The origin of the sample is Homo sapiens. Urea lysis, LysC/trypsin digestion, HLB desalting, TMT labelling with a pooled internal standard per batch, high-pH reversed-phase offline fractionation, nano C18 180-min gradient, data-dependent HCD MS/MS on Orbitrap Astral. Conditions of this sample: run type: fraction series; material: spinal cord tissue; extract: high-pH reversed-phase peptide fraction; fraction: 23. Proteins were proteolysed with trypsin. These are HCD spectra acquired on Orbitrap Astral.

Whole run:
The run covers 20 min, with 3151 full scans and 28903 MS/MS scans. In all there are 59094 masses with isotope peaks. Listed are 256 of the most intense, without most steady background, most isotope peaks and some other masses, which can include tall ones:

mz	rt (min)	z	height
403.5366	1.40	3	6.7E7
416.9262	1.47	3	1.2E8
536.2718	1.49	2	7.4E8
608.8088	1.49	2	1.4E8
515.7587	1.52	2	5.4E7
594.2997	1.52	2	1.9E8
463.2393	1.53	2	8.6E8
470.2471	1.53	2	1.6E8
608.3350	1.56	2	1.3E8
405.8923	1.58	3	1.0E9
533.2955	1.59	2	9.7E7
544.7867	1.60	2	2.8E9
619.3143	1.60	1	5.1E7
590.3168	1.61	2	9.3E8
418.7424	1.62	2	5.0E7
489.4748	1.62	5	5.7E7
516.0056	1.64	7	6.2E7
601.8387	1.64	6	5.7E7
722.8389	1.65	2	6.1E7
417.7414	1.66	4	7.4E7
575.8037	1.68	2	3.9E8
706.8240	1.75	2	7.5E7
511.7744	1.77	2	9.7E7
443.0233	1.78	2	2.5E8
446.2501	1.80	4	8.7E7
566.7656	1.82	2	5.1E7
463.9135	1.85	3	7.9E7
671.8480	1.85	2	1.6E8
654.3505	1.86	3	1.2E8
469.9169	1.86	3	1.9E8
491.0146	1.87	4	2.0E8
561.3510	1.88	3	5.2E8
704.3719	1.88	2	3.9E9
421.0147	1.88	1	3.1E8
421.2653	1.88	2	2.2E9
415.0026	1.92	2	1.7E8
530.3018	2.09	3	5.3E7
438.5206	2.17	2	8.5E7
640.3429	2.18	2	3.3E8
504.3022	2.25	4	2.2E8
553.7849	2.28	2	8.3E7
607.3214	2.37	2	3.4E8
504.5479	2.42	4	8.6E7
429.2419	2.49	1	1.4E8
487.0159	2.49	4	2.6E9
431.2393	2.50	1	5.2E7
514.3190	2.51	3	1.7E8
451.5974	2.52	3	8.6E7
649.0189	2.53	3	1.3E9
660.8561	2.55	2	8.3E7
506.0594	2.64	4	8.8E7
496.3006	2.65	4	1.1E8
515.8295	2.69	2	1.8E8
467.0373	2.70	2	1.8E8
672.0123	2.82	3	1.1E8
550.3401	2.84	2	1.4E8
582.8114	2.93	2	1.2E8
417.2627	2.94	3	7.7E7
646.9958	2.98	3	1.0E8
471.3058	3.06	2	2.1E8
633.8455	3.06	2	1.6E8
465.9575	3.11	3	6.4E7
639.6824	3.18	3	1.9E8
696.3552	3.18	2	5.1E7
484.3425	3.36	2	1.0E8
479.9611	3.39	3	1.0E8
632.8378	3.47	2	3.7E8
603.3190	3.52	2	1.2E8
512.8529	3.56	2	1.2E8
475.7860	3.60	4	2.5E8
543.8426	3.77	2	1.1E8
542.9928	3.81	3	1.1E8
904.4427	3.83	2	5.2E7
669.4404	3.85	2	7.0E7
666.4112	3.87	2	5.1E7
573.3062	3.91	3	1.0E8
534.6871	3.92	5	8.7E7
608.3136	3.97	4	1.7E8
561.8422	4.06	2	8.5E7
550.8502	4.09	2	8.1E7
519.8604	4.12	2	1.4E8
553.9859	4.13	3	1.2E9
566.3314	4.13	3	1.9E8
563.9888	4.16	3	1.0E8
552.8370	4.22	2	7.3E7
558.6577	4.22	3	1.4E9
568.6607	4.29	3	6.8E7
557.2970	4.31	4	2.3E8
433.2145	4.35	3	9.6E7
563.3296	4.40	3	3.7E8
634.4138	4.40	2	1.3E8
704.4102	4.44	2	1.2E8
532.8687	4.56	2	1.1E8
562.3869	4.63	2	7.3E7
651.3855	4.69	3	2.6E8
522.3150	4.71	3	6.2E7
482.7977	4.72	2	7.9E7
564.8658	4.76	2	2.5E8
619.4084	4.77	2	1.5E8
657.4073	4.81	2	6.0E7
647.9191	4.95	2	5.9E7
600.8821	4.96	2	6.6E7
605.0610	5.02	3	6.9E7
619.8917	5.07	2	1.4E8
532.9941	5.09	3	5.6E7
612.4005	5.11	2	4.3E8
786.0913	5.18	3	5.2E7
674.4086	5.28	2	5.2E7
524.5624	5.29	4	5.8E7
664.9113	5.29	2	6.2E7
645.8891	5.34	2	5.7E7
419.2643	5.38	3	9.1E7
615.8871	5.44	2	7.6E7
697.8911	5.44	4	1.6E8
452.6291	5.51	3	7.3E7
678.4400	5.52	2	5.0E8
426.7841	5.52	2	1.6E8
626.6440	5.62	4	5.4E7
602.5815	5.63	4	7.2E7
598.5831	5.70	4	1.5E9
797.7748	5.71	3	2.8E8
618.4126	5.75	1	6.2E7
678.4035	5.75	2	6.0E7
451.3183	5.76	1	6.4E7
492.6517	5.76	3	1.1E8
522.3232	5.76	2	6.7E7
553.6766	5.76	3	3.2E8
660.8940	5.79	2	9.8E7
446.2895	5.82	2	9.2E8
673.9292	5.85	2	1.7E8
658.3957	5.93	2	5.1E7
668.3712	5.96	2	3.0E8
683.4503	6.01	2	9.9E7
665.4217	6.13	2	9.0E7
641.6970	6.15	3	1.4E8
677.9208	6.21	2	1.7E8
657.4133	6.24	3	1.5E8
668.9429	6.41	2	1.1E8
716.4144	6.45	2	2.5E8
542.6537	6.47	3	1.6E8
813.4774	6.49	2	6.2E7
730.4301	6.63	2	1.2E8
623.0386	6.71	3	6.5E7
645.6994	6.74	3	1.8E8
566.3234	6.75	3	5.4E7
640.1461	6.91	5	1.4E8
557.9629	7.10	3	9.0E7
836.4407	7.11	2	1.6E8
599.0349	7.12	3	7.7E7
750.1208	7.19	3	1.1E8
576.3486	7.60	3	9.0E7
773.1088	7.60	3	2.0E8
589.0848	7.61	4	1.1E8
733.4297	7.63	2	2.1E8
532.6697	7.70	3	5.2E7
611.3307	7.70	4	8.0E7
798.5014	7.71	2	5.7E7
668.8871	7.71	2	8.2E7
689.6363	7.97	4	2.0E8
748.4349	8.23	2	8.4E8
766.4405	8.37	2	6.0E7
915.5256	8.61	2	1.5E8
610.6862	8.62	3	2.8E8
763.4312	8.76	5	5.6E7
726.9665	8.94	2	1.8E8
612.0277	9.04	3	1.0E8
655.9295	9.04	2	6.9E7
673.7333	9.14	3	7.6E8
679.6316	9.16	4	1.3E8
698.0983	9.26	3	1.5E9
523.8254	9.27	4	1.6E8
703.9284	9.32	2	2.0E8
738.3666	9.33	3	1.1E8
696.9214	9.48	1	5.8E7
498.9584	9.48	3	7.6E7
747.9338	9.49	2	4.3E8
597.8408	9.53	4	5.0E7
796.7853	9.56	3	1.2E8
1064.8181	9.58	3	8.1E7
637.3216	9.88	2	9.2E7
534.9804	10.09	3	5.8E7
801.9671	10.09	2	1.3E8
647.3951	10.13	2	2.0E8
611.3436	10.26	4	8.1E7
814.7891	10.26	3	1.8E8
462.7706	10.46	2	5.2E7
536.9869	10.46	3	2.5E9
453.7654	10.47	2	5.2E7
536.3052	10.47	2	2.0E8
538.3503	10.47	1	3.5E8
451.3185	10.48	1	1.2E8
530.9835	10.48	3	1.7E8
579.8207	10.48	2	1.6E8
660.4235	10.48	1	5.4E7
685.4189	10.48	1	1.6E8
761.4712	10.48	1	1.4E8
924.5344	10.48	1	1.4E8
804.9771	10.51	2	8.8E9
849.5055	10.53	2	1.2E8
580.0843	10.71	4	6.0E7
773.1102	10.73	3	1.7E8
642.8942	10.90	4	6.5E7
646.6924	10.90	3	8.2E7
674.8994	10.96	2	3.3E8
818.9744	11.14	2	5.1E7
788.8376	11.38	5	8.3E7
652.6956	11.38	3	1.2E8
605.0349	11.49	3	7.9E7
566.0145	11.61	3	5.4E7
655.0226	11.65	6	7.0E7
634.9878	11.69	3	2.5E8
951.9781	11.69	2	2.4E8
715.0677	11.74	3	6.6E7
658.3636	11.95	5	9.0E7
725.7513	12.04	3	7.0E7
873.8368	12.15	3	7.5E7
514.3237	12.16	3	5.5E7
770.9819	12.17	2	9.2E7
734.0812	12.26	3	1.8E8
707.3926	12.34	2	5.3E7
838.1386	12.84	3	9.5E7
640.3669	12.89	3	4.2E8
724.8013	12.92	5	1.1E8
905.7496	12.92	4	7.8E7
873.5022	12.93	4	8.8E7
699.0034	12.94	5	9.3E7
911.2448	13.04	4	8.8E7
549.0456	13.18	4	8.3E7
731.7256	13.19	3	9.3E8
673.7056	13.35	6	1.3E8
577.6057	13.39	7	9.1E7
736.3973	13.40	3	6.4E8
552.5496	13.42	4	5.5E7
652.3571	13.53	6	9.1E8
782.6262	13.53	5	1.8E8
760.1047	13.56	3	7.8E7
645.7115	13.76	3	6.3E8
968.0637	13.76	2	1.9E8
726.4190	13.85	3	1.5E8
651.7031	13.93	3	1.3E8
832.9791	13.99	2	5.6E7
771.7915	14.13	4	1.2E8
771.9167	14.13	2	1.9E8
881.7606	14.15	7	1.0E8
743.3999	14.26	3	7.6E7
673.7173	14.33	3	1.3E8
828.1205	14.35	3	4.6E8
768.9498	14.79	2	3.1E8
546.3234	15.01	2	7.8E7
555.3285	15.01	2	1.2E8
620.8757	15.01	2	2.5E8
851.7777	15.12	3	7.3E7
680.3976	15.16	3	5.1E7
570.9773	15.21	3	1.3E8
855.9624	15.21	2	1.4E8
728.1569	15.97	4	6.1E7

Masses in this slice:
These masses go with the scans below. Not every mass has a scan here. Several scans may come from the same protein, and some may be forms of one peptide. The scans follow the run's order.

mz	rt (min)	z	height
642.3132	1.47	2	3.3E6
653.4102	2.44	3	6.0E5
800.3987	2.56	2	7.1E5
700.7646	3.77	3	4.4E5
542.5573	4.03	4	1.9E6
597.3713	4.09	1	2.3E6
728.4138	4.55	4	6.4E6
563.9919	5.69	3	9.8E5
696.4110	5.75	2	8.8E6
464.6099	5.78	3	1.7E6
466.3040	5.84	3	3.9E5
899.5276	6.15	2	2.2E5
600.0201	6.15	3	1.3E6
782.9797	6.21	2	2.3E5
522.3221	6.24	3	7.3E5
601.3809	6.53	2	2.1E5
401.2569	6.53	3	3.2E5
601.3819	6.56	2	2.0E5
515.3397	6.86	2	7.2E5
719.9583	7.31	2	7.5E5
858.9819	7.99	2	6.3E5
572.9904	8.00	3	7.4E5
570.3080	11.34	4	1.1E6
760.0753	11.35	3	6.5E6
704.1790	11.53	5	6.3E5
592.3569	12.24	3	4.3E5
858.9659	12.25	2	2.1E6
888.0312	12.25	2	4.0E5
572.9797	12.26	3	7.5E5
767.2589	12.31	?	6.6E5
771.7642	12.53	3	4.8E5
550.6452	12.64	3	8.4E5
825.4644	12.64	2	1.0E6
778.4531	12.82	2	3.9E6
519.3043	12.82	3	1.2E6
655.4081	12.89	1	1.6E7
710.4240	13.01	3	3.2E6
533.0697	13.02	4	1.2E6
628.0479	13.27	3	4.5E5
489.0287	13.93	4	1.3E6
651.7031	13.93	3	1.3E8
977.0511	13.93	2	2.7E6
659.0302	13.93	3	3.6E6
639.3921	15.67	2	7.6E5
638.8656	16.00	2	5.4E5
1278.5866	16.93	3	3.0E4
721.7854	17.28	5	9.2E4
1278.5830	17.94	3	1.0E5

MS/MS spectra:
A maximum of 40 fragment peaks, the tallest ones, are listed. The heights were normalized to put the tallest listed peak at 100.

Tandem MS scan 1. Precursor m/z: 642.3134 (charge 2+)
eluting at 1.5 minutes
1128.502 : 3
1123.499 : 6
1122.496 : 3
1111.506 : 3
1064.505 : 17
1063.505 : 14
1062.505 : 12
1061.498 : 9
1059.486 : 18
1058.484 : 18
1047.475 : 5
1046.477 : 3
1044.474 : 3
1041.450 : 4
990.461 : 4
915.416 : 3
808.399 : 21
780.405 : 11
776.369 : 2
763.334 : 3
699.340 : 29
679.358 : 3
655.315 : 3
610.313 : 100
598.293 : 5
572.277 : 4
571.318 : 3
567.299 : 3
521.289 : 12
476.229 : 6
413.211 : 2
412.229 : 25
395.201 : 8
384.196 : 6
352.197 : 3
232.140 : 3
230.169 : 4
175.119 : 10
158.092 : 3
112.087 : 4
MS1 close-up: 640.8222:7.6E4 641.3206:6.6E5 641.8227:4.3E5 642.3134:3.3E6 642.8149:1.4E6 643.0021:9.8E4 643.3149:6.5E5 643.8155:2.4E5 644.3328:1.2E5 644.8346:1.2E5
Annotation:
610.31 → p-CH4SO++
699.34 → y7-CH4SO
412.23 → y4-CH4SO
808.40 → b5
521.29 → b2
780.41 → a5
175.12 → y1
476.23 → y4
598.29 → y6-CH4SO
112.09 → imm R-NH3
679.36 → b4
158.09 → y1-NH3
232.14 → y2
763.33 → y7
Likeliest peptide: [TMTpro]-TDTGEPM[Oxidation]GR
Posterior probability: 99%
Competing matches: none

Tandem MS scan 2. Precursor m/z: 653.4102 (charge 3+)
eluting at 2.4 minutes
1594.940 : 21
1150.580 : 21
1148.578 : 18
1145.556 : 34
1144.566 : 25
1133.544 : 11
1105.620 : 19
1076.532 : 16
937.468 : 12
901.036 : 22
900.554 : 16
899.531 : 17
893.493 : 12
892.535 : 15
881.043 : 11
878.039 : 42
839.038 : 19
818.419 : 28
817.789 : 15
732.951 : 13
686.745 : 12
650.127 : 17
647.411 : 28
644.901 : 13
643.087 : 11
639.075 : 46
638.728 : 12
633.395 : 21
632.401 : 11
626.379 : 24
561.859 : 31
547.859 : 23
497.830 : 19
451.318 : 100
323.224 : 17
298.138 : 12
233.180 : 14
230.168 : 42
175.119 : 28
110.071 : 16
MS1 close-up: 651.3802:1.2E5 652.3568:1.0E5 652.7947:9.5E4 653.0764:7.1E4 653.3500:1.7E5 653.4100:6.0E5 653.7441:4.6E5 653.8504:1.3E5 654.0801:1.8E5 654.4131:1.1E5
Annotation:
451.32 → y1
647.41 → p-H2O+++
1105.62 → y7-NH3
497.83 → b4++
Likeliest peptide: [TMTpro]-K[TMTpro]VSAQ[Deamidated]EVRK[TMTpro]
Posterior probability: 60%
Competing matches: [TMTpro]-K[TMTpro]VSAQEVRK[TMTpro] selected as M+1 [30%]
Deamidation and a 13C precursor both add about 1 Da.

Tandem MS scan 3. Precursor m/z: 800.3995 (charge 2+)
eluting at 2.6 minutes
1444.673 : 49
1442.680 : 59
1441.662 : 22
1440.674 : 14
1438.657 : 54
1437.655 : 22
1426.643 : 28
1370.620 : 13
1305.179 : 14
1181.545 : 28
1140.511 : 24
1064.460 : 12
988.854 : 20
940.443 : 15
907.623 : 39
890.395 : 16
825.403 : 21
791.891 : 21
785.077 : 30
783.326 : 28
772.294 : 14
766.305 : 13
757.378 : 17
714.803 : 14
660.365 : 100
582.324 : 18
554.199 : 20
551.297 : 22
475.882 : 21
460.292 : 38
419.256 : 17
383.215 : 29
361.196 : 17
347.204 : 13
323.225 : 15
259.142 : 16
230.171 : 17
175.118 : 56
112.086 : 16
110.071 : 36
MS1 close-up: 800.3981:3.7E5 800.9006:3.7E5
Annotation:
660.37 → y6
175.12 → y1
460.29 → y4
1181.55 → y10
1140.51 → b7
825.40 → b4
791.89 → p-NH3++
582.32 → b2
757.38 → y7-H2O
419.26 → b1
112.09 → imm R-NH3
259.14 → y2-NH3
940.44 → b5
347.20 → y3
Likeliest peptide: [TMTpro]-NYQDDAELATR
Posterior probability: 99%
Competing matches: none

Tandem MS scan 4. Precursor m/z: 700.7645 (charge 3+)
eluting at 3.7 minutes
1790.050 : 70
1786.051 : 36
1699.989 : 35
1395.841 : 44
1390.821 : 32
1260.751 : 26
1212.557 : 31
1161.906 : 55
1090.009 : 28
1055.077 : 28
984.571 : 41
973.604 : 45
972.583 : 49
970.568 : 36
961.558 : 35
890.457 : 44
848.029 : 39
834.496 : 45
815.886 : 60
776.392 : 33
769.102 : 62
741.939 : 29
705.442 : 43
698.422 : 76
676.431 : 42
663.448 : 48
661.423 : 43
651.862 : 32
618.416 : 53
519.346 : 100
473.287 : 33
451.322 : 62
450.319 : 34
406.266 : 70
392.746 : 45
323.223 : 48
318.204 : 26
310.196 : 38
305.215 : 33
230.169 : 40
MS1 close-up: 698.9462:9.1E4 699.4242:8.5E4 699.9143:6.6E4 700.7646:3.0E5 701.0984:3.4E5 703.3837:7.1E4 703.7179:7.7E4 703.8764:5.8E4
Annotation:
519.35 → b2
698.42 → y7++
406.27 → b1
451.32 → y1
618.42 → b3
1395.84 → y7
705.44 → b4
848.03 → y10++
305.22 → cleaved tag
741.94 → y8++
Likeliest peptide: [TMTpro]-TLVSPNK[TMTpro]AETK[TMTpro]
Posterior probability: 98%
Competing matches: none

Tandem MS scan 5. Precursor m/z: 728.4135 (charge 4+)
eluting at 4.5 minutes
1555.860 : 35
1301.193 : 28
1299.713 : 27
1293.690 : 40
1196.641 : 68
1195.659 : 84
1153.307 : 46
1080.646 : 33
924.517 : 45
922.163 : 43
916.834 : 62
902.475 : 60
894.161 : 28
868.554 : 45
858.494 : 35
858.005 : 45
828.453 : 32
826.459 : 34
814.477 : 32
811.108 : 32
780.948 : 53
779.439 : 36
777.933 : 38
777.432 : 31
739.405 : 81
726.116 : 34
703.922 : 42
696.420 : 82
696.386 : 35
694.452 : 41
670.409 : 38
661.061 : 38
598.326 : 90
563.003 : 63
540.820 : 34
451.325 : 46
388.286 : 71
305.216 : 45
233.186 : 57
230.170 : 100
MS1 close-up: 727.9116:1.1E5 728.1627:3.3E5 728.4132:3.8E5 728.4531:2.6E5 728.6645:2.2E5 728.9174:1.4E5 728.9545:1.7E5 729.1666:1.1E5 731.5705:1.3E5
Annotation: no assignments
Likeliest peptide: none found

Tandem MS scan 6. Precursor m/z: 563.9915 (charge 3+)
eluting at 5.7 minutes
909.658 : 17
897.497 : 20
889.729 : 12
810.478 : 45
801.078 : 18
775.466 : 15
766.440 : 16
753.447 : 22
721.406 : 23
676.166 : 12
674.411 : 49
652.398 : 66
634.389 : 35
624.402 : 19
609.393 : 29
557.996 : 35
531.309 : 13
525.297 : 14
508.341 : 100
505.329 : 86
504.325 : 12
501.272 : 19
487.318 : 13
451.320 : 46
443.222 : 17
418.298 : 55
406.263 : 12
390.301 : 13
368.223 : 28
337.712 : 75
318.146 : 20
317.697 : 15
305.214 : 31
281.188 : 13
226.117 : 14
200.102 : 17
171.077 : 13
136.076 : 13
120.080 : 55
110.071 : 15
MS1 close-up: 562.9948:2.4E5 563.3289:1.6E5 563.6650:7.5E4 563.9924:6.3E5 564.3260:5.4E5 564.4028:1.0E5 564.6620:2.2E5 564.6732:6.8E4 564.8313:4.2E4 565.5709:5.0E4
Annotation: no assignments
Likeliest peptide: unknown

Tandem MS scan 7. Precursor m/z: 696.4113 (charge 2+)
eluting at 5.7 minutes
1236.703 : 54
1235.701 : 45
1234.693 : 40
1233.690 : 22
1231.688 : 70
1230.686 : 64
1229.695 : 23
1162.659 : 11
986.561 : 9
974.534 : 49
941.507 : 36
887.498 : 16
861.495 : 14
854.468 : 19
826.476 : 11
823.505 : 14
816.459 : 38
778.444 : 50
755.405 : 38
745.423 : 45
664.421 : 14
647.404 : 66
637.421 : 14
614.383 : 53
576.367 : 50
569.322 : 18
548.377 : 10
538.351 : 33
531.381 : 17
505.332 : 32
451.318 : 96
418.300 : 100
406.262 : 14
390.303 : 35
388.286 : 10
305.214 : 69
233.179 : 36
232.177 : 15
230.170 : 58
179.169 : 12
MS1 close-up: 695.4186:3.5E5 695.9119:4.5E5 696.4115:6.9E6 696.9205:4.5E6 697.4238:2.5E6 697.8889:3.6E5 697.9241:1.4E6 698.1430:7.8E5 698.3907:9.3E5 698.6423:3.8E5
Annotation:
418.30 → b1
451.32 → y1
305.21 → cleaved tag
647.40 → b4
614.38 → y2
778.44 → b5
576.37 → b3
974.53 → y6
745.42 → y3
816.46 → y4
941.51 → b6
390.30 → a1
505.33 → b2
887.50 → y5
548.38 → a3
Likeliest peptide: [TMTpro]-ISAAMYK[TMTpro]
Posterior probability: 99%
Competing matches: none

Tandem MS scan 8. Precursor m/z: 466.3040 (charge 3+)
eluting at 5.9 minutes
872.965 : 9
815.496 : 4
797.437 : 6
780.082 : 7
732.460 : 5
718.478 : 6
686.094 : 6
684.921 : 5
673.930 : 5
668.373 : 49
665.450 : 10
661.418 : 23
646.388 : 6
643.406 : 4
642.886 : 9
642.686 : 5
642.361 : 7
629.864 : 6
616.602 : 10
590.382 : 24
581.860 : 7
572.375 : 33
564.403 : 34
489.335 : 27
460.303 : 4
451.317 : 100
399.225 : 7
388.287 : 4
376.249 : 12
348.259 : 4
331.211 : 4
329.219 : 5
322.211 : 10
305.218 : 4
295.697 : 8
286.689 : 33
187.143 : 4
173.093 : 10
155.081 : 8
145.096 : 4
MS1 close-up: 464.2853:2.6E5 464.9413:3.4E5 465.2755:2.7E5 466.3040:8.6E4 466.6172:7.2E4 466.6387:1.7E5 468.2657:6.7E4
Annotation:
451.32 → y1
564.40 → y2
572.38 → b3-H2O
489.34 → b2
590.38 → b3
661.42 → b4
376.25 → b1
173.09 → int. TA
665.45 → y3
155.08 → int. TA-H2O
718.48 → y4-H2O
732.46 → b5
145.10 → int. TA-CO
460.30 → p-H2O+++
643.41 → b4-H2O
815.50 → b6-H2O
348.26 → a1
Likeliest peptide: [TMTpro]-AITAATLK[TMTpro]
Posterior probability: 99%
Competing matches: none

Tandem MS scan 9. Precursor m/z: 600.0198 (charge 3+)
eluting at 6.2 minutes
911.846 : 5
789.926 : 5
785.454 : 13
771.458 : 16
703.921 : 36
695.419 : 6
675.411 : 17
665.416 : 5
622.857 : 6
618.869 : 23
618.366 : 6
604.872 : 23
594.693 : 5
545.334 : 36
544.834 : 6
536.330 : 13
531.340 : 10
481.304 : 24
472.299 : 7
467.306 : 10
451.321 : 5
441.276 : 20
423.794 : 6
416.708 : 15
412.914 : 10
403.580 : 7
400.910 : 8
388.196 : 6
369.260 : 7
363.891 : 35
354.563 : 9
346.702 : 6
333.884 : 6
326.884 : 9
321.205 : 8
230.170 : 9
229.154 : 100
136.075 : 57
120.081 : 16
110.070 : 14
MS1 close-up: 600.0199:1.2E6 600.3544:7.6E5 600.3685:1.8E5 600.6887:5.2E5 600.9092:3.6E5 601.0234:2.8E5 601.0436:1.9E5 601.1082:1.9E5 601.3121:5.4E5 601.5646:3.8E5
Annotation:
229.15 → y2
136.08 → imm Y
703.92 → b7++
545.33 → b4++
481.30 → b3++
618.87 → b5++
675.41 → b6++
120.08 → imm F
110.07 → imm H
536.33 → b4-H2O++
785.45 → b8++
472.30 → b3-H2O++
369.26 → b1++
Likeliest peptide: [TMTpro]-K[TMTpro]HSQFIGYPI
Posterior probability: 85%
Competing matches: [TMTpro]-K[TMTpro]HSQFLGYPI [15%]
The I/L forms fit the peaks equally well.

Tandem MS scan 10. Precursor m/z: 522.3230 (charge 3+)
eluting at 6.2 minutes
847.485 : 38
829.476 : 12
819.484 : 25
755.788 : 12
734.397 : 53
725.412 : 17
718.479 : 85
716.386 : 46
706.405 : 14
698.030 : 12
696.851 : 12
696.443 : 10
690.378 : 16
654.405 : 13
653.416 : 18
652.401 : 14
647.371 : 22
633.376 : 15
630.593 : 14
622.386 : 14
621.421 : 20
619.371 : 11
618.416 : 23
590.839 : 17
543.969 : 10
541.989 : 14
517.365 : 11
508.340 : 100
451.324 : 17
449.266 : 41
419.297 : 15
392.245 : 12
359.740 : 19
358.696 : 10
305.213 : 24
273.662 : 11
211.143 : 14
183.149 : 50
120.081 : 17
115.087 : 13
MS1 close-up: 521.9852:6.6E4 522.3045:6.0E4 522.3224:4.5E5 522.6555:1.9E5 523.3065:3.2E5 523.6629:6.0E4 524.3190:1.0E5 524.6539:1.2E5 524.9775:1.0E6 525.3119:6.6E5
Annotation:
508.34 → y2
718.48 → y4
734.40 → b5
183.15 → int. LP-CO
716.39 → b5-H2O
449.27 → b2
847.49 → b6
819.48 → a6
305.21 → cleaved tag
647.37 → b4
621.42 → y3
359.74 → y4++
451.32 → y1
211.14 → int. LP
706.41 → a5
392.25 → b1
829.48 → b6-H2O
619.37 → a4
Likeliest peptide: [TMTpro]-SGPTSLPLGK[TMTpro]
Posterior probability: 99%
Competing matches: none

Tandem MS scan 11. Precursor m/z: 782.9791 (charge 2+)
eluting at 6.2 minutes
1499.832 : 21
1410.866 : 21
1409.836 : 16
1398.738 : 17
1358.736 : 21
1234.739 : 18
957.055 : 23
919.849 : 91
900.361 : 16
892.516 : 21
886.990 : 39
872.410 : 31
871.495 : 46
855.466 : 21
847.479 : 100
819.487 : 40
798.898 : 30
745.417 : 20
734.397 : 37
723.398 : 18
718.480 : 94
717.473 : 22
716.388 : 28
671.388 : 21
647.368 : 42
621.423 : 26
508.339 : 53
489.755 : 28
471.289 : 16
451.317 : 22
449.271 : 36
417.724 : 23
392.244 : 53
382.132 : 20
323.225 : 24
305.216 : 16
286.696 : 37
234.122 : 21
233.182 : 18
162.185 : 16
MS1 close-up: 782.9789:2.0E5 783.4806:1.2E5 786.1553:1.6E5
The same neutral mass as scan 10, at another charge and at about the same time. The peaks in common include scan 10's b2, b4, b5, b6, y1, y2, y3 and y4.
Annotation:
847.48 → b6
718.48 → y4
508.34 → y2
392.24 → b1
647.37 → b4
819.49 → a6
734.40 → b5
449.27 → b2
716.39 → b5-H2O
621.42 → y3
451.32 → y1
305.22 → cleaved tag
Likeliest peptide: [TMTpro]-SGPTSLPLGK[TMTpro]
Posterior probability: 99%
Competing matches: none

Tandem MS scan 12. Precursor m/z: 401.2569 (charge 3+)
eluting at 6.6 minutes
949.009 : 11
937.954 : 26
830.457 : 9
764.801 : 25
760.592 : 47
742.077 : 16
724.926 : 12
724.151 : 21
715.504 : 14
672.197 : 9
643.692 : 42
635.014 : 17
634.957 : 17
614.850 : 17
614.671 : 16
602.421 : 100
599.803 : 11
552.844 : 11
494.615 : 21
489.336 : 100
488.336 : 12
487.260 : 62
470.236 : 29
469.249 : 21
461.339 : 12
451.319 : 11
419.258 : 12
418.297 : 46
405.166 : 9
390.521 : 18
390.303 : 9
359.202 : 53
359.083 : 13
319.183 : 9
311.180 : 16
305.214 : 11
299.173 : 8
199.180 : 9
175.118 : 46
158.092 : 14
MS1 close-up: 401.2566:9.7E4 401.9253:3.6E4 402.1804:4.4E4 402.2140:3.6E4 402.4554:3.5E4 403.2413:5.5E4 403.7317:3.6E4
Annotation:
489.34 → b2
602.42 → b3
487.26 → y4
359.20 → y3
418.30 → b1
175.12 → y1
470.24 → y4-NH3
469.25 → y4-H2O
715.50 → b4
158.09 → y1-NH3
461.34 → a2
305.21 → cleaved tag
390.30 → a1
Likeliest peptide: [TMTpro]-LALIQPSR
Posterior probability: 99%
Competing matches: none

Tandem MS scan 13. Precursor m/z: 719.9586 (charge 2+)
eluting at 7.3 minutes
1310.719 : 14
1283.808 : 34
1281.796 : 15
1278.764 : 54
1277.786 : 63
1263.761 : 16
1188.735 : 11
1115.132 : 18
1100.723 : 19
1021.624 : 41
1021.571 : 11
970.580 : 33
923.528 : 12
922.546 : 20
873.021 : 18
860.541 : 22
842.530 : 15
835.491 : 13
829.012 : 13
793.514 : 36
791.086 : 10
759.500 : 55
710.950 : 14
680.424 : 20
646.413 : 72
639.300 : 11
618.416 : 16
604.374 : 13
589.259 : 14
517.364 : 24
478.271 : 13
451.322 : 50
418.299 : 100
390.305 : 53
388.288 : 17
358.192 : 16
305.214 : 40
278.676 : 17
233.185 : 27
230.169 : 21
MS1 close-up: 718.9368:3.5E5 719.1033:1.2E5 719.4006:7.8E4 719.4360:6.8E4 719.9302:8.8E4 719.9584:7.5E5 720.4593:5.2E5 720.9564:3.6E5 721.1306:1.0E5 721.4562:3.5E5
Annotation:
418.30 → b1
646.41 → b3
759.50 → b4
390.31 → a1
451.32 → y1
1021.62 → y6
305.21 → cleaved tag
793.51 → y4
970.58 → b6-H2O
517.36 → b2
860.54 → b5
922.55 → y5
680.42 → y3
618.42 → a3
842.53 → b5-H2O
710.95 → p-H2O++
Likeliest peptide: [TMTpro]-LVELTQK[TMTpro]
Posterior probability: 99%
Competing matches: none

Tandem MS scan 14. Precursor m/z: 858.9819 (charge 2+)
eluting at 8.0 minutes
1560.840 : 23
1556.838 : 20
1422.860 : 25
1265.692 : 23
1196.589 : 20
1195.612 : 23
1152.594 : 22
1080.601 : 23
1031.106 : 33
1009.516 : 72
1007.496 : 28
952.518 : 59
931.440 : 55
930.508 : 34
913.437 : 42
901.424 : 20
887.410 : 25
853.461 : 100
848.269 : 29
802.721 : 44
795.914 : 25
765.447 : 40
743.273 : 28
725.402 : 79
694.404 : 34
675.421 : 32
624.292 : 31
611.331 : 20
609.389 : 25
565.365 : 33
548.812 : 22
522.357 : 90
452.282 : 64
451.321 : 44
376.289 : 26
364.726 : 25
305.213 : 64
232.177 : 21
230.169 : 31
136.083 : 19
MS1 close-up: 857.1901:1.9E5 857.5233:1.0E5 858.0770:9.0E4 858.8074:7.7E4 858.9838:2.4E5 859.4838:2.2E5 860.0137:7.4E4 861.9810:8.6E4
Annotation:
452.28 → b1
305.21 → cleaved tag
952.52 → b6
451.32 → y1
765.45 → y4
565.37 → b2
1265.69 → y9
1152.59 → y8
Likeliest peptide: [TMTpro]-FLAMGQGQEK[TMTpro]
Posterior probability: 90%
Competing matches: none

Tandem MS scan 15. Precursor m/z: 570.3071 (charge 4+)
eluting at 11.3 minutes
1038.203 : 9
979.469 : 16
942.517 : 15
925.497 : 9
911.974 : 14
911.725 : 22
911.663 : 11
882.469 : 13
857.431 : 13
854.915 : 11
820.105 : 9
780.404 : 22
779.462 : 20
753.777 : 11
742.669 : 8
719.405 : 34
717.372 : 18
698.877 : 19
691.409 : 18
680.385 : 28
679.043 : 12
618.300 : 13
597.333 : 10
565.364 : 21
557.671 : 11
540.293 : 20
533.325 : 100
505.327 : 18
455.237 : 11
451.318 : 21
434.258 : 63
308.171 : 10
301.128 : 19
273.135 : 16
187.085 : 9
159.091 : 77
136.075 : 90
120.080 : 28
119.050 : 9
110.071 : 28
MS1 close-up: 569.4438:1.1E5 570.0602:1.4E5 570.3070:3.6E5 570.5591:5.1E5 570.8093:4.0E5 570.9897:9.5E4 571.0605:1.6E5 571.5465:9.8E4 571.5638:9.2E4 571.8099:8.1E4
Annotation:
533.33 → b2
136.08 → imm Y
159.09 → imm W
434.26 → b1
719.41 → b3
120.08 → imm F
680.39 → y3
110.07 → imm H
780.40 → y10++
565.36 → y2
451.32 → y1
779.46 → y4
540.29 → y6++
698.88 → y9++
301.13 → int. HY
691.41 → a3
505.33 → a2
273.14 → int. HY-CO
942.52 → y5
857.43 → b11++
882.47 → b4
455.24 → int. FGLH
308.17 → int. GLH
925.50 → y5-NH3
Likeliest peptide: [TMTpro]-EVWYFGLHYVDNK[TMTpro]
Posterior probability: 99%
Competing matches: none

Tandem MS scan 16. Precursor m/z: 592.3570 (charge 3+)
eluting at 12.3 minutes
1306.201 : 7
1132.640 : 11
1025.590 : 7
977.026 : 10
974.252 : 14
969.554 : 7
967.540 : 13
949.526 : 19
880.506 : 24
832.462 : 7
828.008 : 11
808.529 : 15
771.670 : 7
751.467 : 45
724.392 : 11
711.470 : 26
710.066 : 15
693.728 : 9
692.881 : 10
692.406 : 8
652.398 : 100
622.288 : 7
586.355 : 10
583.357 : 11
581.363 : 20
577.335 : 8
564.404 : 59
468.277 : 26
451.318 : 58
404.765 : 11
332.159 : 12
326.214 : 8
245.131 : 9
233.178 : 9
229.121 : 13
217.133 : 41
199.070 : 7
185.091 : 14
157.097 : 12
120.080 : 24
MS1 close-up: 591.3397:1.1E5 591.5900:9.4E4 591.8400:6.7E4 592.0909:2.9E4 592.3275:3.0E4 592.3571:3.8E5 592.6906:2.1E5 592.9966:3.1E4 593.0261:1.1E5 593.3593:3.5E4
Annotation:
652.40 → b3
564.40 → y2
451.32 → y1
751.47 → b4
468.28 → b1
711.47 → y3
120.08 → imm F
880.51 → b5
581.36 → b2
949.53 → b6-H2O
808.53 → y4
185.09 → int. SP
967.54 → b6
157.10 → int. SP-CO
332.16 → int. SPF
404.77 → y4++
586.36 → p-H2O+++
Likeliest peptide: [TMTpro]-YLAVESPFLK[TMTpro]
Posterior probability: 99%
Competing matches: none

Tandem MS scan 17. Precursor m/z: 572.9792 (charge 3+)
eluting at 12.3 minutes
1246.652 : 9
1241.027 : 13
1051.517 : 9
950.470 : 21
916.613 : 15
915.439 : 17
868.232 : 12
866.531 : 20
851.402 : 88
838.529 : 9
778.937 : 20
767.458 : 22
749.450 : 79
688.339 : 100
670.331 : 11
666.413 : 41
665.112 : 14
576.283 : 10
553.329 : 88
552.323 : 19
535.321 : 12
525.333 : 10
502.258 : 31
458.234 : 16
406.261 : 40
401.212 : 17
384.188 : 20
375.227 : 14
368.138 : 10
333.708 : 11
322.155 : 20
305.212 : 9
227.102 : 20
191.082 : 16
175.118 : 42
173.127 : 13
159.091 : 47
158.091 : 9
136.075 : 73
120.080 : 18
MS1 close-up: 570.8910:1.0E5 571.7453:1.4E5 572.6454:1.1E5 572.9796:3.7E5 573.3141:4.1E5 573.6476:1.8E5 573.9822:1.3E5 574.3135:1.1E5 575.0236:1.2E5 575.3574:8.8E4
Annotation:
688.34 → y5
553.33 → b2
851.40 → y6
749.45 → b4-H2O
136.08 → imm Y
159.09 → imm W
175.12 → y1
666.41 → b3
406.26 → b1
502.26 → y4
767.46 → b4
950.47 → y7
866.53 → b5
384.19 → y3-NH3
227.10 → int. PE
120.08 → imm F
401.21 → y3
535.32 → b2-H2O
670.33 → y5-H2O
525.33 → a2
1051.52 → y8
305.21 → cleaved tag
838.53 → a5
158.09 → y1-NH3
Likeliest peptide: [TMTpro]-TFLTVYWTPER
Posterior probability: 99%
Competing matches: none

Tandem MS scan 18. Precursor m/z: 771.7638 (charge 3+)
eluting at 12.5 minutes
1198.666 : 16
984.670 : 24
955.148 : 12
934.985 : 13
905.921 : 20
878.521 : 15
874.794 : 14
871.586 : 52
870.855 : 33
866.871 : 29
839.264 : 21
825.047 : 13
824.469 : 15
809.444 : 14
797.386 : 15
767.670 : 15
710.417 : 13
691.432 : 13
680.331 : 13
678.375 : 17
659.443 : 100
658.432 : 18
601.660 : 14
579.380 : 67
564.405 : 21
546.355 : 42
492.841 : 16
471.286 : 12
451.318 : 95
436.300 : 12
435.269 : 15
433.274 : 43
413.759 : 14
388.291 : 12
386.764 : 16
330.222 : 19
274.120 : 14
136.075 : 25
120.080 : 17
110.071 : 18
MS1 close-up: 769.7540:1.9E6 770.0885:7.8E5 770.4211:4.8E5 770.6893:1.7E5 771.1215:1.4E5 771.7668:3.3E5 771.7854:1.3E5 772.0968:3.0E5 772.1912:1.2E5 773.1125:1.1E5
Annotation:
659.44 → b3
451.32 → y1
579.38 → y2
871.59 → b5
433.27 → b1
546.36 → b2
984.67 → b6
824.47 → y4
274.12 → int. LC[Carbamidomethyl]
710.42 → y3
Likeliest peptide: [TMTpro]-QLILVLC[Carbamidomethyl]SEENMQK[TMTpro]
Posterior probability: 99%
Competing matches: none

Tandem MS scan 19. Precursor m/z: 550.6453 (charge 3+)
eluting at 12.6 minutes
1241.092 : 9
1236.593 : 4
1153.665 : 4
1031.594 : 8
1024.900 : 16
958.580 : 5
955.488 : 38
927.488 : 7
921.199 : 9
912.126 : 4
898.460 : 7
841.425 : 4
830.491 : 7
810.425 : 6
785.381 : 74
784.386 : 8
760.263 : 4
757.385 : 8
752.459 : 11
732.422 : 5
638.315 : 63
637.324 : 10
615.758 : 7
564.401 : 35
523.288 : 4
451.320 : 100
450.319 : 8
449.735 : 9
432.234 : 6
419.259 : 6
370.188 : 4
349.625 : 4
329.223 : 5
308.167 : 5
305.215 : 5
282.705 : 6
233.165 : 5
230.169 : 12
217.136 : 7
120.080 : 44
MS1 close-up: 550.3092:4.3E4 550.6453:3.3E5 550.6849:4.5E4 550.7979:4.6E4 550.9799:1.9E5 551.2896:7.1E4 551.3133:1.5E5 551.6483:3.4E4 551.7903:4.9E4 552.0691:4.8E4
Annotation:
451.32 → y1
785.38 → b4
638.32 → b3
120.08 → imm F
955.49 → b6
564.40 → y2
752.46 → y4
757.39 → a4
927.49 → a6
898.46 → b5
282.71 → y2++
305.22 → cleaved tag
523.29 → b2
Likeliest peptide: [TMTpro]-SMDFIGMIK[TMTpro]
Posterior probability: 99%
Competing matches: none

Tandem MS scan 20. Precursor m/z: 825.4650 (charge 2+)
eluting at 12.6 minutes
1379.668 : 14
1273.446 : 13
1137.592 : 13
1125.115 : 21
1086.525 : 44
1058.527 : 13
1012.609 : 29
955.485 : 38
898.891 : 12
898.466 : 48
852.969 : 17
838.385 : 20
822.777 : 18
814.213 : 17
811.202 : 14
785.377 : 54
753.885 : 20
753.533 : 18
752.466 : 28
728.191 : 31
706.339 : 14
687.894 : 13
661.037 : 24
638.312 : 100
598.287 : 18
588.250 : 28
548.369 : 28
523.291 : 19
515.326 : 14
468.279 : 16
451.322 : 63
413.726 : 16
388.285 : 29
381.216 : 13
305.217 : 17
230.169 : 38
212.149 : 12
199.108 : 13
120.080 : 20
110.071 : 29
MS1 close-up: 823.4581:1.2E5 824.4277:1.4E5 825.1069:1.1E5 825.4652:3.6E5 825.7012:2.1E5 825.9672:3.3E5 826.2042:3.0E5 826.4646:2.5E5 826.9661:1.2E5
The same neutral mass as scan 19, in a different charge state and at about the same time. Shared peaks include scan 19's b2, b3, b4, b5, b6, y1 and y4.
Annotation:
638.31 → b3
451.32 → y1
785.38 → b4
898.47 → b5
1086.53 → b7
955.49 → b6
1012.61 → y6
752.47 → y4
120.08 → imm F
523.29 → b2
1058.53 → a7
Likeliest peptide: [TMTpro]-SMDFIGMIK[TMTpro]
Posterior probability: 99%
Competing matches: none

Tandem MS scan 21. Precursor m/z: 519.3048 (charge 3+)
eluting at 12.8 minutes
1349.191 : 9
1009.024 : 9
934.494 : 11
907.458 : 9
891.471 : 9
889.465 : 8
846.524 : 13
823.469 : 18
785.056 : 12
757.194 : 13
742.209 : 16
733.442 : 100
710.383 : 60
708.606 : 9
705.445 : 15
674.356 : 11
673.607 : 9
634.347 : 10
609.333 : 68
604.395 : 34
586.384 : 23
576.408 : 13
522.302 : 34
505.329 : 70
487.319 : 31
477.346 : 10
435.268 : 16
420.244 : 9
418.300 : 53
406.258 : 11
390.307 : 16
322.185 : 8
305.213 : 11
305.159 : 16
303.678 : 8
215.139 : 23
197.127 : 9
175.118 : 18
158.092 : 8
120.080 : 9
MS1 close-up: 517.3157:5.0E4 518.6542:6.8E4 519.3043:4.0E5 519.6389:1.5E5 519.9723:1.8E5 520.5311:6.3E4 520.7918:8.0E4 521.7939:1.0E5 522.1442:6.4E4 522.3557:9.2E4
Annotation:
733.44 → b4
505.33 → b2
609.33 → y5
710.38 → y6
418.30 → b1
522.30 → y4
604.40 → b3
487.32 → b2-H2O
215.14 → int. LT
586.38 → b3-H2O
175.12 → y1
823.47 → y7
305.16 → y2-NH3
390.31 → a1
435.27 → y3
705.45 → a4
846.52 → b5
576.41 → a3
305.21 → cleaved tag
934.49 → y8-H2O
197.13 → int. LT-H2O
120.08 → imm F
158.09 → y1-NH3
322.19 → y2
Likeliest peptide: [TMTpro]-LSVELTSSLFR
Posterior probability: 99%
Competing matches: none

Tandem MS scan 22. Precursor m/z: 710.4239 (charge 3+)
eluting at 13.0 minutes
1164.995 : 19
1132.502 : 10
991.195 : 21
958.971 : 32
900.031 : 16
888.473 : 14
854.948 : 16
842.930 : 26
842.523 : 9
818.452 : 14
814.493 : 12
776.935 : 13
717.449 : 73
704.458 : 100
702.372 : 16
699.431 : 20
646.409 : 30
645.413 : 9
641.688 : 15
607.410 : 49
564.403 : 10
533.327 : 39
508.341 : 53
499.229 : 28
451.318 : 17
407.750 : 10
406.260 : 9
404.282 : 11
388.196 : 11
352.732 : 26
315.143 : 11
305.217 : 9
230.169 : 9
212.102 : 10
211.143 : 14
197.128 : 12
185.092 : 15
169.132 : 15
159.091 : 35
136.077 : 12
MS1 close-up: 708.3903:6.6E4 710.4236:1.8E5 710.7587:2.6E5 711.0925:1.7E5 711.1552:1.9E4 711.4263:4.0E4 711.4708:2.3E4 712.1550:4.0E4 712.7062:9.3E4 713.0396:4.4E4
Annotation:
704.46 → y4
717.45 → b4
508.34 → y2
607.41 → y3
533.33 → b2
159.09 → imm W
646.41 → b3
499.23 → int. PSWQ
352.73 → y4++
699.43 → b4-H2O
451.32 → y1
185.09 → int. PS
169.13 → int. PV-CO
211.14 → int. PL
197.13 → int. PV
814.49 → b5
315.14 → int. WQ
404.28 → b1
Likeliest peptide: [TMTpro]-VELAPLPSWQPVGK[TMTpro]
Posterior probability: 99%
Competing matches: none

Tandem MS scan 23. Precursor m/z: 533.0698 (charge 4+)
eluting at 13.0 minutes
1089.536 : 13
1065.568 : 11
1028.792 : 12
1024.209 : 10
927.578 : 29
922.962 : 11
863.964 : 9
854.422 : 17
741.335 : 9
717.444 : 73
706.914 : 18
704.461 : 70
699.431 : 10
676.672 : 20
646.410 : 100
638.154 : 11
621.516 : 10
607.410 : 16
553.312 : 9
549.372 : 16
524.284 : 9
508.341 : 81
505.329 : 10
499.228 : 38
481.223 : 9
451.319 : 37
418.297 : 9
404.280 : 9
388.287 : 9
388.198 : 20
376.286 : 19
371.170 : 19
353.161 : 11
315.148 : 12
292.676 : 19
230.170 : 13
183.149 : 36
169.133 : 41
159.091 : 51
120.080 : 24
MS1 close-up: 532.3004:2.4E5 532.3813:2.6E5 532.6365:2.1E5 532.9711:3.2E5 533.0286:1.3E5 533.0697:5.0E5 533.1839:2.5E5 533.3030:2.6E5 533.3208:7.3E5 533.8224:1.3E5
The same neutral mass as scan 22, in a different charge state and at about the same time. The peaks in common include that scan's b1, b3, b4, y1, y2, y3 and y4.
Annotation:
646.41 → b3
508.34 → y2
717.44 → b4
704.46 → y4
159.09 → imm W
499.23 → int. PSWQ
451.32 → y1
927.58 → b6
371.17 → int. PSW
376.29 → a1
706.91 → y10++
607.41 → y3
353.16 → int. PSW-H2O
505.33 → a2
699.43 → b4-H2O
404.28 → b1
Likeliest peptide: [TMTpro]-VELAPLPSWQPVGK[TMTpro]
Posterior probability: 99%
Competing matches: none

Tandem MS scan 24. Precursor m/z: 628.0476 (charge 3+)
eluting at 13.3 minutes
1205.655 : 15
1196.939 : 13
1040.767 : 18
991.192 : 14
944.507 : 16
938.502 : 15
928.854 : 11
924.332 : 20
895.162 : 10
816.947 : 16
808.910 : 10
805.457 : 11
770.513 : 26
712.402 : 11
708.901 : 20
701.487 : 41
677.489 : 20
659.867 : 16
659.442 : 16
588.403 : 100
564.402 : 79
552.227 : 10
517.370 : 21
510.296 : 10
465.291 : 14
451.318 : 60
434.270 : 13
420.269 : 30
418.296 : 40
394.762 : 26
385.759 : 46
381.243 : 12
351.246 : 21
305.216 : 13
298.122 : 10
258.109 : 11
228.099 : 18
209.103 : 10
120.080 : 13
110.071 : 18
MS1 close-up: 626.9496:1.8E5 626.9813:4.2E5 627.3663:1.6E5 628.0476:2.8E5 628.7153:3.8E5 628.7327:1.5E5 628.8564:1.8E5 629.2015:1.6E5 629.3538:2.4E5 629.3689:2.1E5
Annotation:
588.40 → b3
564.40 → y2
451.32 → y1
701.49 → b4
418.30 → b1
770.51 → b5-H2O
517.37 → b2
677.49 → y3
1205.66 → b9
305.22 → cleaved tag
258.11 → int. AAD
Likeliest peptide: [TMTpro]-IVAISC[Carbamidomethyl]AADILK[TMTpro]
Posterior probability: 99%
Competing matches: none

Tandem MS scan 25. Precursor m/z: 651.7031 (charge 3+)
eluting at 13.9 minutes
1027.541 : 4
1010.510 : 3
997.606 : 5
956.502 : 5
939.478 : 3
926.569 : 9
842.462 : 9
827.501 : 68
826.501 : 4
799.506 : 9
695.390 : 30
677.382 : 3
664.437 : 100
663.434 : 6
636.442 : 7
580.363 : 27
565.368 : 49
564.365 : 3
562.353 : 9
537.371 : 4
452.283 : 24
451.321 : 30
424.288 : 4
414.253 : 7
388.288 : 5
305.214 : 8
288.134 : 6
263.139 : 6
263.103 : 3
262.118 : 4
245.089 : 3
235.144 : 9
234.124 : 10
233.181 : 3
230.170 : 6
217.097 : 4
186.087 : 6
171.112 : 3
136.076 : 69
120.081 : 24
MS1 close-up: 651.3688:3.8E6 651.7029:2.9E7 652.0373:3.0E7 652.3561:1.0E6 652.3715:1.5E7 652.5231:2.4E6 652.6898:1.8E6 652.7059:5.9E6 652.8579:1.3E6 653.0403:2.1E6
Annotation:
664.44 → b3
136.08 → imm Y
827.50 → b4
565.37 → b2
695.39 → y3
451.32 → y1
580.36 → y2
452.28 → b1
120.08 → imm F
234.12 → int. NF-CO
842.46 → y4
562.35 → y2-H2O
799.51 → a4
926.57 → b5
235.14 → int. VY-CO
305.21 → cleaved tag
636.44 → a3
263.14 → int. VY
186.09 → int. AN
956.50 → y5
997.61 → b6
424.29 → a1
537.37 → a2
262.12 → int. NF
1027.54 → y6
939.48 → y5-NH3
677.38 → y3-H2O
1010.51 → y6-NH3
263.10 → int. FD
171.11 → int. VA
Likeliest peptide: [TMTpro]-FLVYVANFDEK[TMTpro]
Posterior probability: 99%
Competing matches: none

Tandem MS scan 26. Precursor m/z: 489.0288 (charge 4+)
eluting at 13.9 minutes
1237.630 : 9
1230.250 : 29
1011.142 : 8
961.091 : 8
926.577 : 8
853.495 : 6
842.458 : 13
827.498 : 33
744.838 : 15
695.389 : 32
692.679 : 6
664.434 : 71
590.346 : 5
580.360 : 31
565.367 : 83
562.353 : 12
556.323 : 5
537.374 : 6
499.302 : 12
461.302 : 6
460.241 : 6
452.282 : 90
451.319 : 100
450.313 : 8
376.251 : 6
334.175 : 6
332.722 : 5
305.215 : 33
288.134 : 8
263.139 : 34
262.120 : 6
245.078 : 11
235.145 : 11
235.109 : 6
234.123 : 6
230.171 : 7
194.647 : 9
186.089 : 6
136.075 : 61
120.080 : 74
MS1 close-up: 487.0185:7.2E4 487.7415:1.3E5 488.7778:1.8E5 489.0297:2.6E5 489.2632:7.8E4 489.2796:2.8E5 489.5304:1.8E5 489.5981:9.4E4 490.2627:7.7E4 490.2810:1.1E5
The same neutral mass as scan 25, at another charge and at about the same time. Recurring here: scan 25's b1, b2, b3, b4, y1, y2, y3 and y4.
Annotation:
451.32 → y1
452.28 → b1
565.37 → b2
120.08 → imm F
664.43 → b3
136.08 → imm Y
263.14 → int. VY
305.22 → cleaved tag
827.50 → b4
695.39 → y3
580.36 → y2
842.46 → y4
562.35 → y2-H2O
235.15 → int. VY-CO
245.08 → int. DE
234.12 → int. NF-CO
262.12 → int. NF
186.09 → int. AN
334.18 → int. YVA
537.37 → a2
Likeliest peptide: [TMTpro]-FLVYVANFDEK[TMTpro]
Posterior probability: 99%
Competing matches: none

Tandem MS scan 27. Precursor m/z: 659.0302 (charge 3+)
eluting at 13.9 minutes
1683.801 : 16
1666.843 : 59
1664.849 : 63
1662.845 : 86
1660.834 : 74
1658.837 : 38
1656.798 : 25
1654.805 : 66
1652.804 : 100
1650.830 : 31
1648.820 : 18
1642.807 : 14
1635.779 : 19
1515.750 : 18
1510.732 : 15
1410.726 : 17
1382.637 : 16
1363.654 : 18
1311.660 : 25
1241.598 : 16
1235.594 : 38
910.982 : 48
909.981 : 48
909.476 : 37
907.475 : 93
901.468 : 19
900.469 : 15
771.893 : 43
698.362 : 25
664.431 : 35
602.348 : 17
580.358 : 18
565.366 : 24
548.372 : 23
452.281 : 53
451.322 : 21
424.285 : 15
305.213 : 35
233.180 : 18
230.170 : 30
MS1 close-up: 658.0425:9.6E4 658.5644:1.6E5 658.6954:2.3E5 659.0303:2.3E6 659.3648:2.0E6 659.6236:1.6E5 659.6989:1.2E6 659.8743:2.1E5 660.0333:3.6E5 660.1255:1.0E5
Annotation:
452.28 → b1
305.21 → cleaved tag
664.43 → b3
1311.66 → y8
565.37 → b2
451.32 → y1
580.36 → y2
1410.73 → y9
424.29 → a1
Likeliest peptide: [TMTpro]-FLVYVANFDEK[TMTpro] + a sodium ion in place of a proton (+21.982 Da) (site open)
Posterior probability: 35%
Competing matches: none

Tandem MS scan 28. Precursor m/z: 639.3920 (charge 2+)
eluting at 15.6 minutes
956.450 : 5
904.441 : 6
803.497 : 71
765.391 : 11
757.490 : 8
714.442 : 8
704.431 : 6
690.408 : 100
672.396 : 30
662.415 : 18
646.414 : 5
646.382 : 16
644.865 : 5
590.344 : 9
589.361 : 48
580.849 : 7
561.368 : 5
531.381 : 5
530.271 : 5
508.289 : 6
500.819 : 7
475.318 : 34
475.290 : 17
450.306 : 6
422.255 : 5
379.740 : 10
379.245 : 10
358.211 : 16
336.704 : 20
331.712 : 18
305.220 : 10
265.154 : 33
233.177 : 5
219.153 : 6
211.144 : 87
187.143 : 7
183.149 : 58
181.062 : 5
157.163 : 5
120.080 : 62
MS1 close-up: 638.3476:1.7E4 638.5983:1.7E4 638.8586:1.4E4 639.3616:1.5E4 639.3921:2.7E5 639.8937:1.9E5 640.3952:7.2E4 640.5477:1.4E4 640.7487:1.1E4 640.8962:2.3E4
Annotation:
690.41 → b4
211.14 → int. IP
803.50 → b5
120.08 → imm F
183.15 → int. IP-CO
589.36 → b3
475.32 → b2
265.15 → y2
672.40 → b4-H2O
662.42 → a4
475.29 → y4
358.21 → int. PLF
561.37 → a3
Likeliest peptide: [TMTpro]-GLNTIPLFV
Posterior probability: 98%
Competing matches: none

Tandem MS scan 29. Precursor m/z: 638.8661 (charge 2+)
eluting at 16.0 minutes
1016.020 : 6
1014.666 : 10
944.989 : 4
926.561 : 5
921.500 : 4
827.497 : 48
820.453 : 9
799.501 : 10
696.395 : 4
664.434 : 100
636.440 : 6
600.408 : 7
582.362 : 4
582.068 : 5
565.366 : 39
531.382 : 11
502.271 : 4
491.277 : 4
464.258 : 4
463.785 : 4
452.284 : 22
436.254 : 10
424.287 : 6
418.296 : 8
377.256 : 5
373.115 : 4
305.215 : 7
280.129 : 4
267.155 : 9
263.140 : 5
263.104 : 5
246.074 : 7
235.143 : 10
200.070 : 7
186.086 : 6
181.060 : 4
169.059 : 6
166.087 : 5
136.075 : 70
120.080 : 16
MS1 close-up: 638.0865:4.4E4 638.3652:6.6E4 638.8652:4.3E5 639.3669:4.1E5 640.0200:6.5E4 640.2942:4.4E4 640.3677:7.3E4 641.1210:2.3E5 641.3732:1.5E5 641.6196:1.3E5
Relative to scan 26, this peptide measures about 676.37 Da lighter. The peaks in common include scan 26's b1, b2, b3 and b4. Moved by the same mass: that scan's y4 to 166.09 (y1 here).
Annotation:
664.43 → b3
136.08 → imm Y
827.50 → b4
565.37 → b2
452.28 → b1
120.08 → imm F
799.50 → a4
235.14 → int. VY-CO
305.22 → cleaved tag
636.44 → a3
186.09 → int. AN
424.29 → a1
263.10 → y2-NH3
926.56 → b5
263.14 → int. VY
166.09 → y1
280.13 → y2
Likeliest peptide: [TMTpro]-FLVYVANF
Posterior probability: 99%
Competing matches: none

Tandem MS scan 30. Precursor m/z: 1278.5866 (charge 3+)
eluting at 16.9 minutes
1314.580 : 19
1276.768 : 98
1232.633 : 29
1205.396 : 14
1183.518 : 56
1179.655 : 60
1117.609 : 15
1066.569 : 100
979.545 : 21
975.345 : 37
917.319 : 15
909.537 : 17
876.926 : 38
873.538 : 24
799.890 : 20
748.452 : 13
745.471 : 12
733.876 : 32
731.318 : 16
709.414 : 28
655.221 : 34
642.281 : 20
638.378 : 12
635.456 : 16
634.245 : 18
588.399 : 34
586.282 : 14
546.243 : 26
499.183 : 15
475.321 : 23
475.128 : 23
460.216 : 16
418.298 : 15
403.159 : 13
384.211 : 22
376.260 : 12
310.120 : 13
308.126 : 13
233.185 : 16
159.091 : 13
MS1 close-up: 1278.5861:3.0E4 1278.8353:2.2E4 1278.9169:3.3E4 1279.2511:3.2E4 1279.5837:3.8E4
Annotation:
1183.52 → y11
588.40 → b3
1232.63 → b9
873.54 → b6
475.32 → b2
475.13 → int. DEDD
460.22 → y4
418.30 → b1
1117.61 → b8
Likeliest peptide: [TMTpro]-LGLGIDEDDPTADDTSAAVTEEMPPLEGDDDT[Dehydrated]SR
Posterior probability: 15%
Competing matches: [TMTpro]-LGLGIDEDDPTADDTSAAVTEEMPPLEGDDD[Dehydrated]TSR [10%]; [TMTpro]-LGLGIDEDDPTADDTSAAVTEEMPPLEGDDDTS[Dehydrated]R [10%]
Too few site-determining ions to place the modification firmly.

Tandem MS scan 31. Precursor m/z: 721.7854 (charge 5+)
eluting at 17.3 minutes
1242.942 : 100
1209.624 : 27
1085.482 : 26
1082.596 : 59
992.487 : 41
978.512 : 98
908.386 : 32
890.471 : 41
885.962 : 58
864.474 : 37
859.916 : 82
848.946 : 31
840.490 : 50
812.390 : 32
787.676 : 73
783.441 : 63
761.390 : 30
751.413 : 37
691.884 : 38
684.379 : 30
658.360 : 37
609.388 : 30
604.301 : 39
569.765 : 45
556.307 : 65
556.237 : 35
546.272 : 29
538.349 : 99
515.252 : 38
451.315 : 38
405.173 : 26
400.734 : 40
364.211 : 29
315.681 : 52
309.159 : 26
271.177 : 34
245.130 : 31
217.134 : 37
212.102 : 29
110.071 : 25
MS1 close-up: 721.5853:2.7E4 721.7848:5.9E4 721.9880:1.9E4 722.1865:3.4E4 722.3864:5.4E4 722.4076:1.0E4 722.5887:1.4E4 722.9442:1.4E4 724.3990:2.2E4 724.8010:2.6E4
Annotation:
538.35 → y2
978.51 → b7
451.32 → y1
864.47 → b5
751.41 → b4
609.39 → y3
Likeliest peptide: [TMTpro]-VSMELGGLAPFIVFDSANVDQAVAGAMASK[TMTpro] selected as M+1
Posterior probability: 60%
Competing matches: none

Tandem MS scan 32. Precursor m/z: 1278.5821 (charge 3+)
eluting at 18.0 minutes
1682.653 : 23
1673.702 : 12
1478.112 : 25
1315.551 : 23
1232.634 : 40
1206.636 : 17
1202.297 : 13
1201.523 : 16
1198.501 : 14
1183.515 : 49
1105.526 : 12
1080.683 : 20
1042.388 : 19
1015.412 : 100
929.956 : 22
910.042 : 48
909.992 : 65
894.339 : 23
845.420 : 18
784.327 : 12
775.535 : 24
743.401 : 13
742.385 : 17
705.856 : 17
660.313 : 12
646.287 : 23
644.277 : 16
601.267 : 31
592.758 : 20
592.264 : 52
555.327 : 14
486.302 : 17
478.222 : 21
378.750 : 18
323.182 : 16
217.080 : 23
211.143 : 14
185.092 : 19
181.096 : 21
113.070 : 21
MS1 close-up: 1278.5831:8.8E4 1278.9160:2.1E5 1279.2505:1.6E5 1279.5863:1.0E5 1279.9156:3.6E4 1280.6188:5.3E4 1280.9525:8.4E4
Annotation: no assignments
Likeliest peptide: no confident match

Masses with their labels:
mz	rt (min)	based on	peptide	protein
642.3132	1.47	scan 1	[TMTpro]-TDTGEPM[Oxidation]GR	HSP90AA1
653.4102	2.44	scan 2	[TMTpro]-K[TMTpro]VSAQ[Deamidated]EVRK[TMTpro] (uncertain)	EZR
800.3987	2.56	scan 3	[TMTpro]-NYQDDAELATR	CTNNB1 (or a close relative)
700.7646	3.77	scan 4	[TMTpro]-TLVSPNK[TMTpro]AETK[TMTpro]	BCAS1
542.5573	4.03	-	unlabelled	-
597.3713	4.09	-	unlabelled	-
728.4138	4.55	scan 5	unlabelled	-
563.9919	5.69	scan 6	unlabelled	-
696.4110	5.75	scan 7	[TMTpro]-ISAAMYK[TMTpro]	CYFIP2
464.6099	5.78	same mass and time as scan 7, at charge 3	[TMTpro]-ISAAMYK[TMTpro]	CYFIP2
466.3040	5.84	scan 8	[TMTpro]-AITAATLK[TMTpro]	SPTB
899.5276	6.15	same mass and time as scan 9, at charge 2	[TMTpro]-K[TMTpro]HSQFIGYPI	HSP90AA1 (or a close relative)
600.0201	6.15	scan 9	[TMTpro]-K[TMTpro]HSQFIGYPI	HSP90AA1 (or a close relative)
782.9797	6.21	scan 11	[TMTpro]-SGPTSLPLGK[TMTpro]	BCAS1
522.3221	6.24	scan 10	[TMTpro]-SGPTSLPLGK[TMTpro]	BCAS1
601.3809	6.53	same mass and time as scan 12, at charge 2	[TMTpro]-LALIQPSR	PSPH
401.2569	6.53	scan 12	[TMTpro]-LALIQPSR	PSPH
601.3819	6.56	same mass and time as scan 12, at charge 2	[TMTpro]-LALIQPSR	PSPH
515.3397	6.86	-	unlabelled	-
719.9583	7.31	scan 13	[TMTpro]-LVELTQK[TMTpro]	LRPPRC (or a close relative)
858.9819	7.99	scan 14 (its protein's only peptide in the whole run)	[TMTpro]-FLAMGQGQEK[TMTpro]	DNAH10 (rests on one peptide)
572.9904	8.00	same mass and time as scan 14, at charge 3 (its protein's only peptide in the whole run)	[TMTpro]-FLAMGQGQEK[TMTpro]	DNAH10 (rests on one peptide)
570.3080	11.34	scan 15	[TMTpro]-EVWYFGLHYVDNK[TMTpro]	EZR
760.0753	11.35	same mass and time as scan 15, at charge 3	[TMTpro]-EVWYFGLHYVDNK[TMTpro]	EZR
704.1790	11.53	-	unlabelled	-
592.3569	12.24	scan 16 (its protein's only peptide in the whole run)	[TMTpro]-YLAVESPFLK[TMTpro]	CPT1A (rests on one peptide)
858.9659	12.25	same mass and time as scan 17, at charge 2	[TMTpro]-TFLTVYWTPER	ICAM1
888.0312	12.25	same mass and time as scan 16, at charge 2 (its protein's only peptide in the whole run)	[TMTpro]-YLAVESPFLK[TMTpro]	CPT1A (rests on one peptide)
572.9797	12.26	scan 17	[TMTpro]-TFLTVYWTPER	ICAM1
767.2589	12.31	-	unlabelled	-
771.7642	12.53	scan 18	[TMTpro]-QLILVLC[Carbamidomethyl]SEENMQK[TMTpro]	LRPPRC
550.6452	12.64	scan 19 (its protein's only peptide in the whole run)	[TMTpro]-SMDFIGMIK[TMTpro]	VPS35L (rests on one peptide)
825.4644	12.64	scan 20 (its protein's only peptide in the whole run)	[TMTpro]-SMDFIGMIK[TMTpro]	VPS35L (rests on one peptide)
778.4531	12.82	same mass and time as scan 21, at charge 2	[TMTpro]-LSVELTSSLFR	CTNNB1
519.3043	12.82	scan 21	[TMTpro]-LSVELTSSLFR	CTNNB1
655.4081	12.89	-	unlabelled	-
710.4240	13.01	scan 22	[TMTpro]-VELAPLPSWQPVGK[TMTpro]	ICAM1
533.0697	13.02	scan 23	[TMTpro]-VELAPLPSWQPVGK[TMTpro]	ICAM1
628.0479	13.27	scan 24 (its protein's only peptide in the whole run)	[TMTpro]-IVAISC[Carbamidomethyl]AADILK[TMTpro]	ECPAS (rests on one peptide)
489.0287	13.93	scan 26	[TMTpro]-FLVYVANFDEK[TMTpro]	GDI2
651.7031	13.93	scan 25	[TMTpro]-FLVYVANFDEK[TMTpro]	GDI2
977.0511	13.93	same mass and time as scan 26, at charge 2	[TMTpro]-FLVYVANFDEK[TMTpro]	GDI2
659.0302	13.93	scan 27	[TMTpro]-FLVYVANFDEK[TMTpro] with a sodium ion in place of a proton (+21.982 Da) (unlocalised) (only a guess)	GDI2, if the peptide is right
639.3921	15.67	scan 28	[TMTpro]-GLNTIPLFV	CTNNB1
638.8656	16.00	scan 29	[TMTpro]-FLVYVANF	GDI2
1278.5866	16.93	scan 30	[TMTpro]-LGLGIDEDDPTADDTSAAVTEEMPPLEGDDDT[Dehydrated]SR (only a guess)	HSP90AA1, if the peptide is right
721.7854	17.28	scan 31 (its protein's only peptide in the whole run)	[TMTpro]-VSMELGGLAPFIVFDSANVDQAVAGAMASK[TMTpro] selected as M+1 (uncertain)	ALDH5A1, if the peptide is right (rests on one peptide)
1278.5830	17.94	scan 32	unlabelled	-

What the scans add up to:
- Scans 1 and 9: 2 peptides of Heat shock protein HSP 90-alpha (HSP90AA1, P07900). These scans cover residues 174-182 and 209-218 of its 732 residues. 1 of the peptides could also come from a close relative. Scan 30 may belong here too.
- Scans 2 and 15: 2 peptides of Ezrin (EZR, P15311). These scans cover residues 41-53 and 64-72 of its 586 residues.
- Scans 3, 21 and 28: 3 peptides of Catenin beta-1 (CTNNB1, P35222). These scans cover residues 141-151, 592-600 and 674-684 of its 781 residues. 1 of the peptides could also come from a close relative.
- Scans 4, 10 and 11: 2 peptides of Breast carcinoma-amplified sequence 1 (BCAS1, O75363). These scans cover residues 293-303 and 366-375 of its 584 residues.
- Scans 13 and 18: 2 peptides of Leucine-rich PPR motif-containing protein, mitochondrial (LRPPRC, P42704). These scans cover residues 684-697 and 942-948 of its 1394 residues. 1 of the peptides could also come from a close relative.
- Scans 17, 22 and 23: 2 peptides of Intercellular adhesion molecule 1 (ICAM1, P05362). These scans cover residues 105-129 of its 532 residues.
- Scans 25, 26 and 29: 2 peptides of Rab GDP dissociation inhibitor beta (GDI2, P50395). These scans cover residues 143-153 of its 445 residues. Scan 27 may belong here too.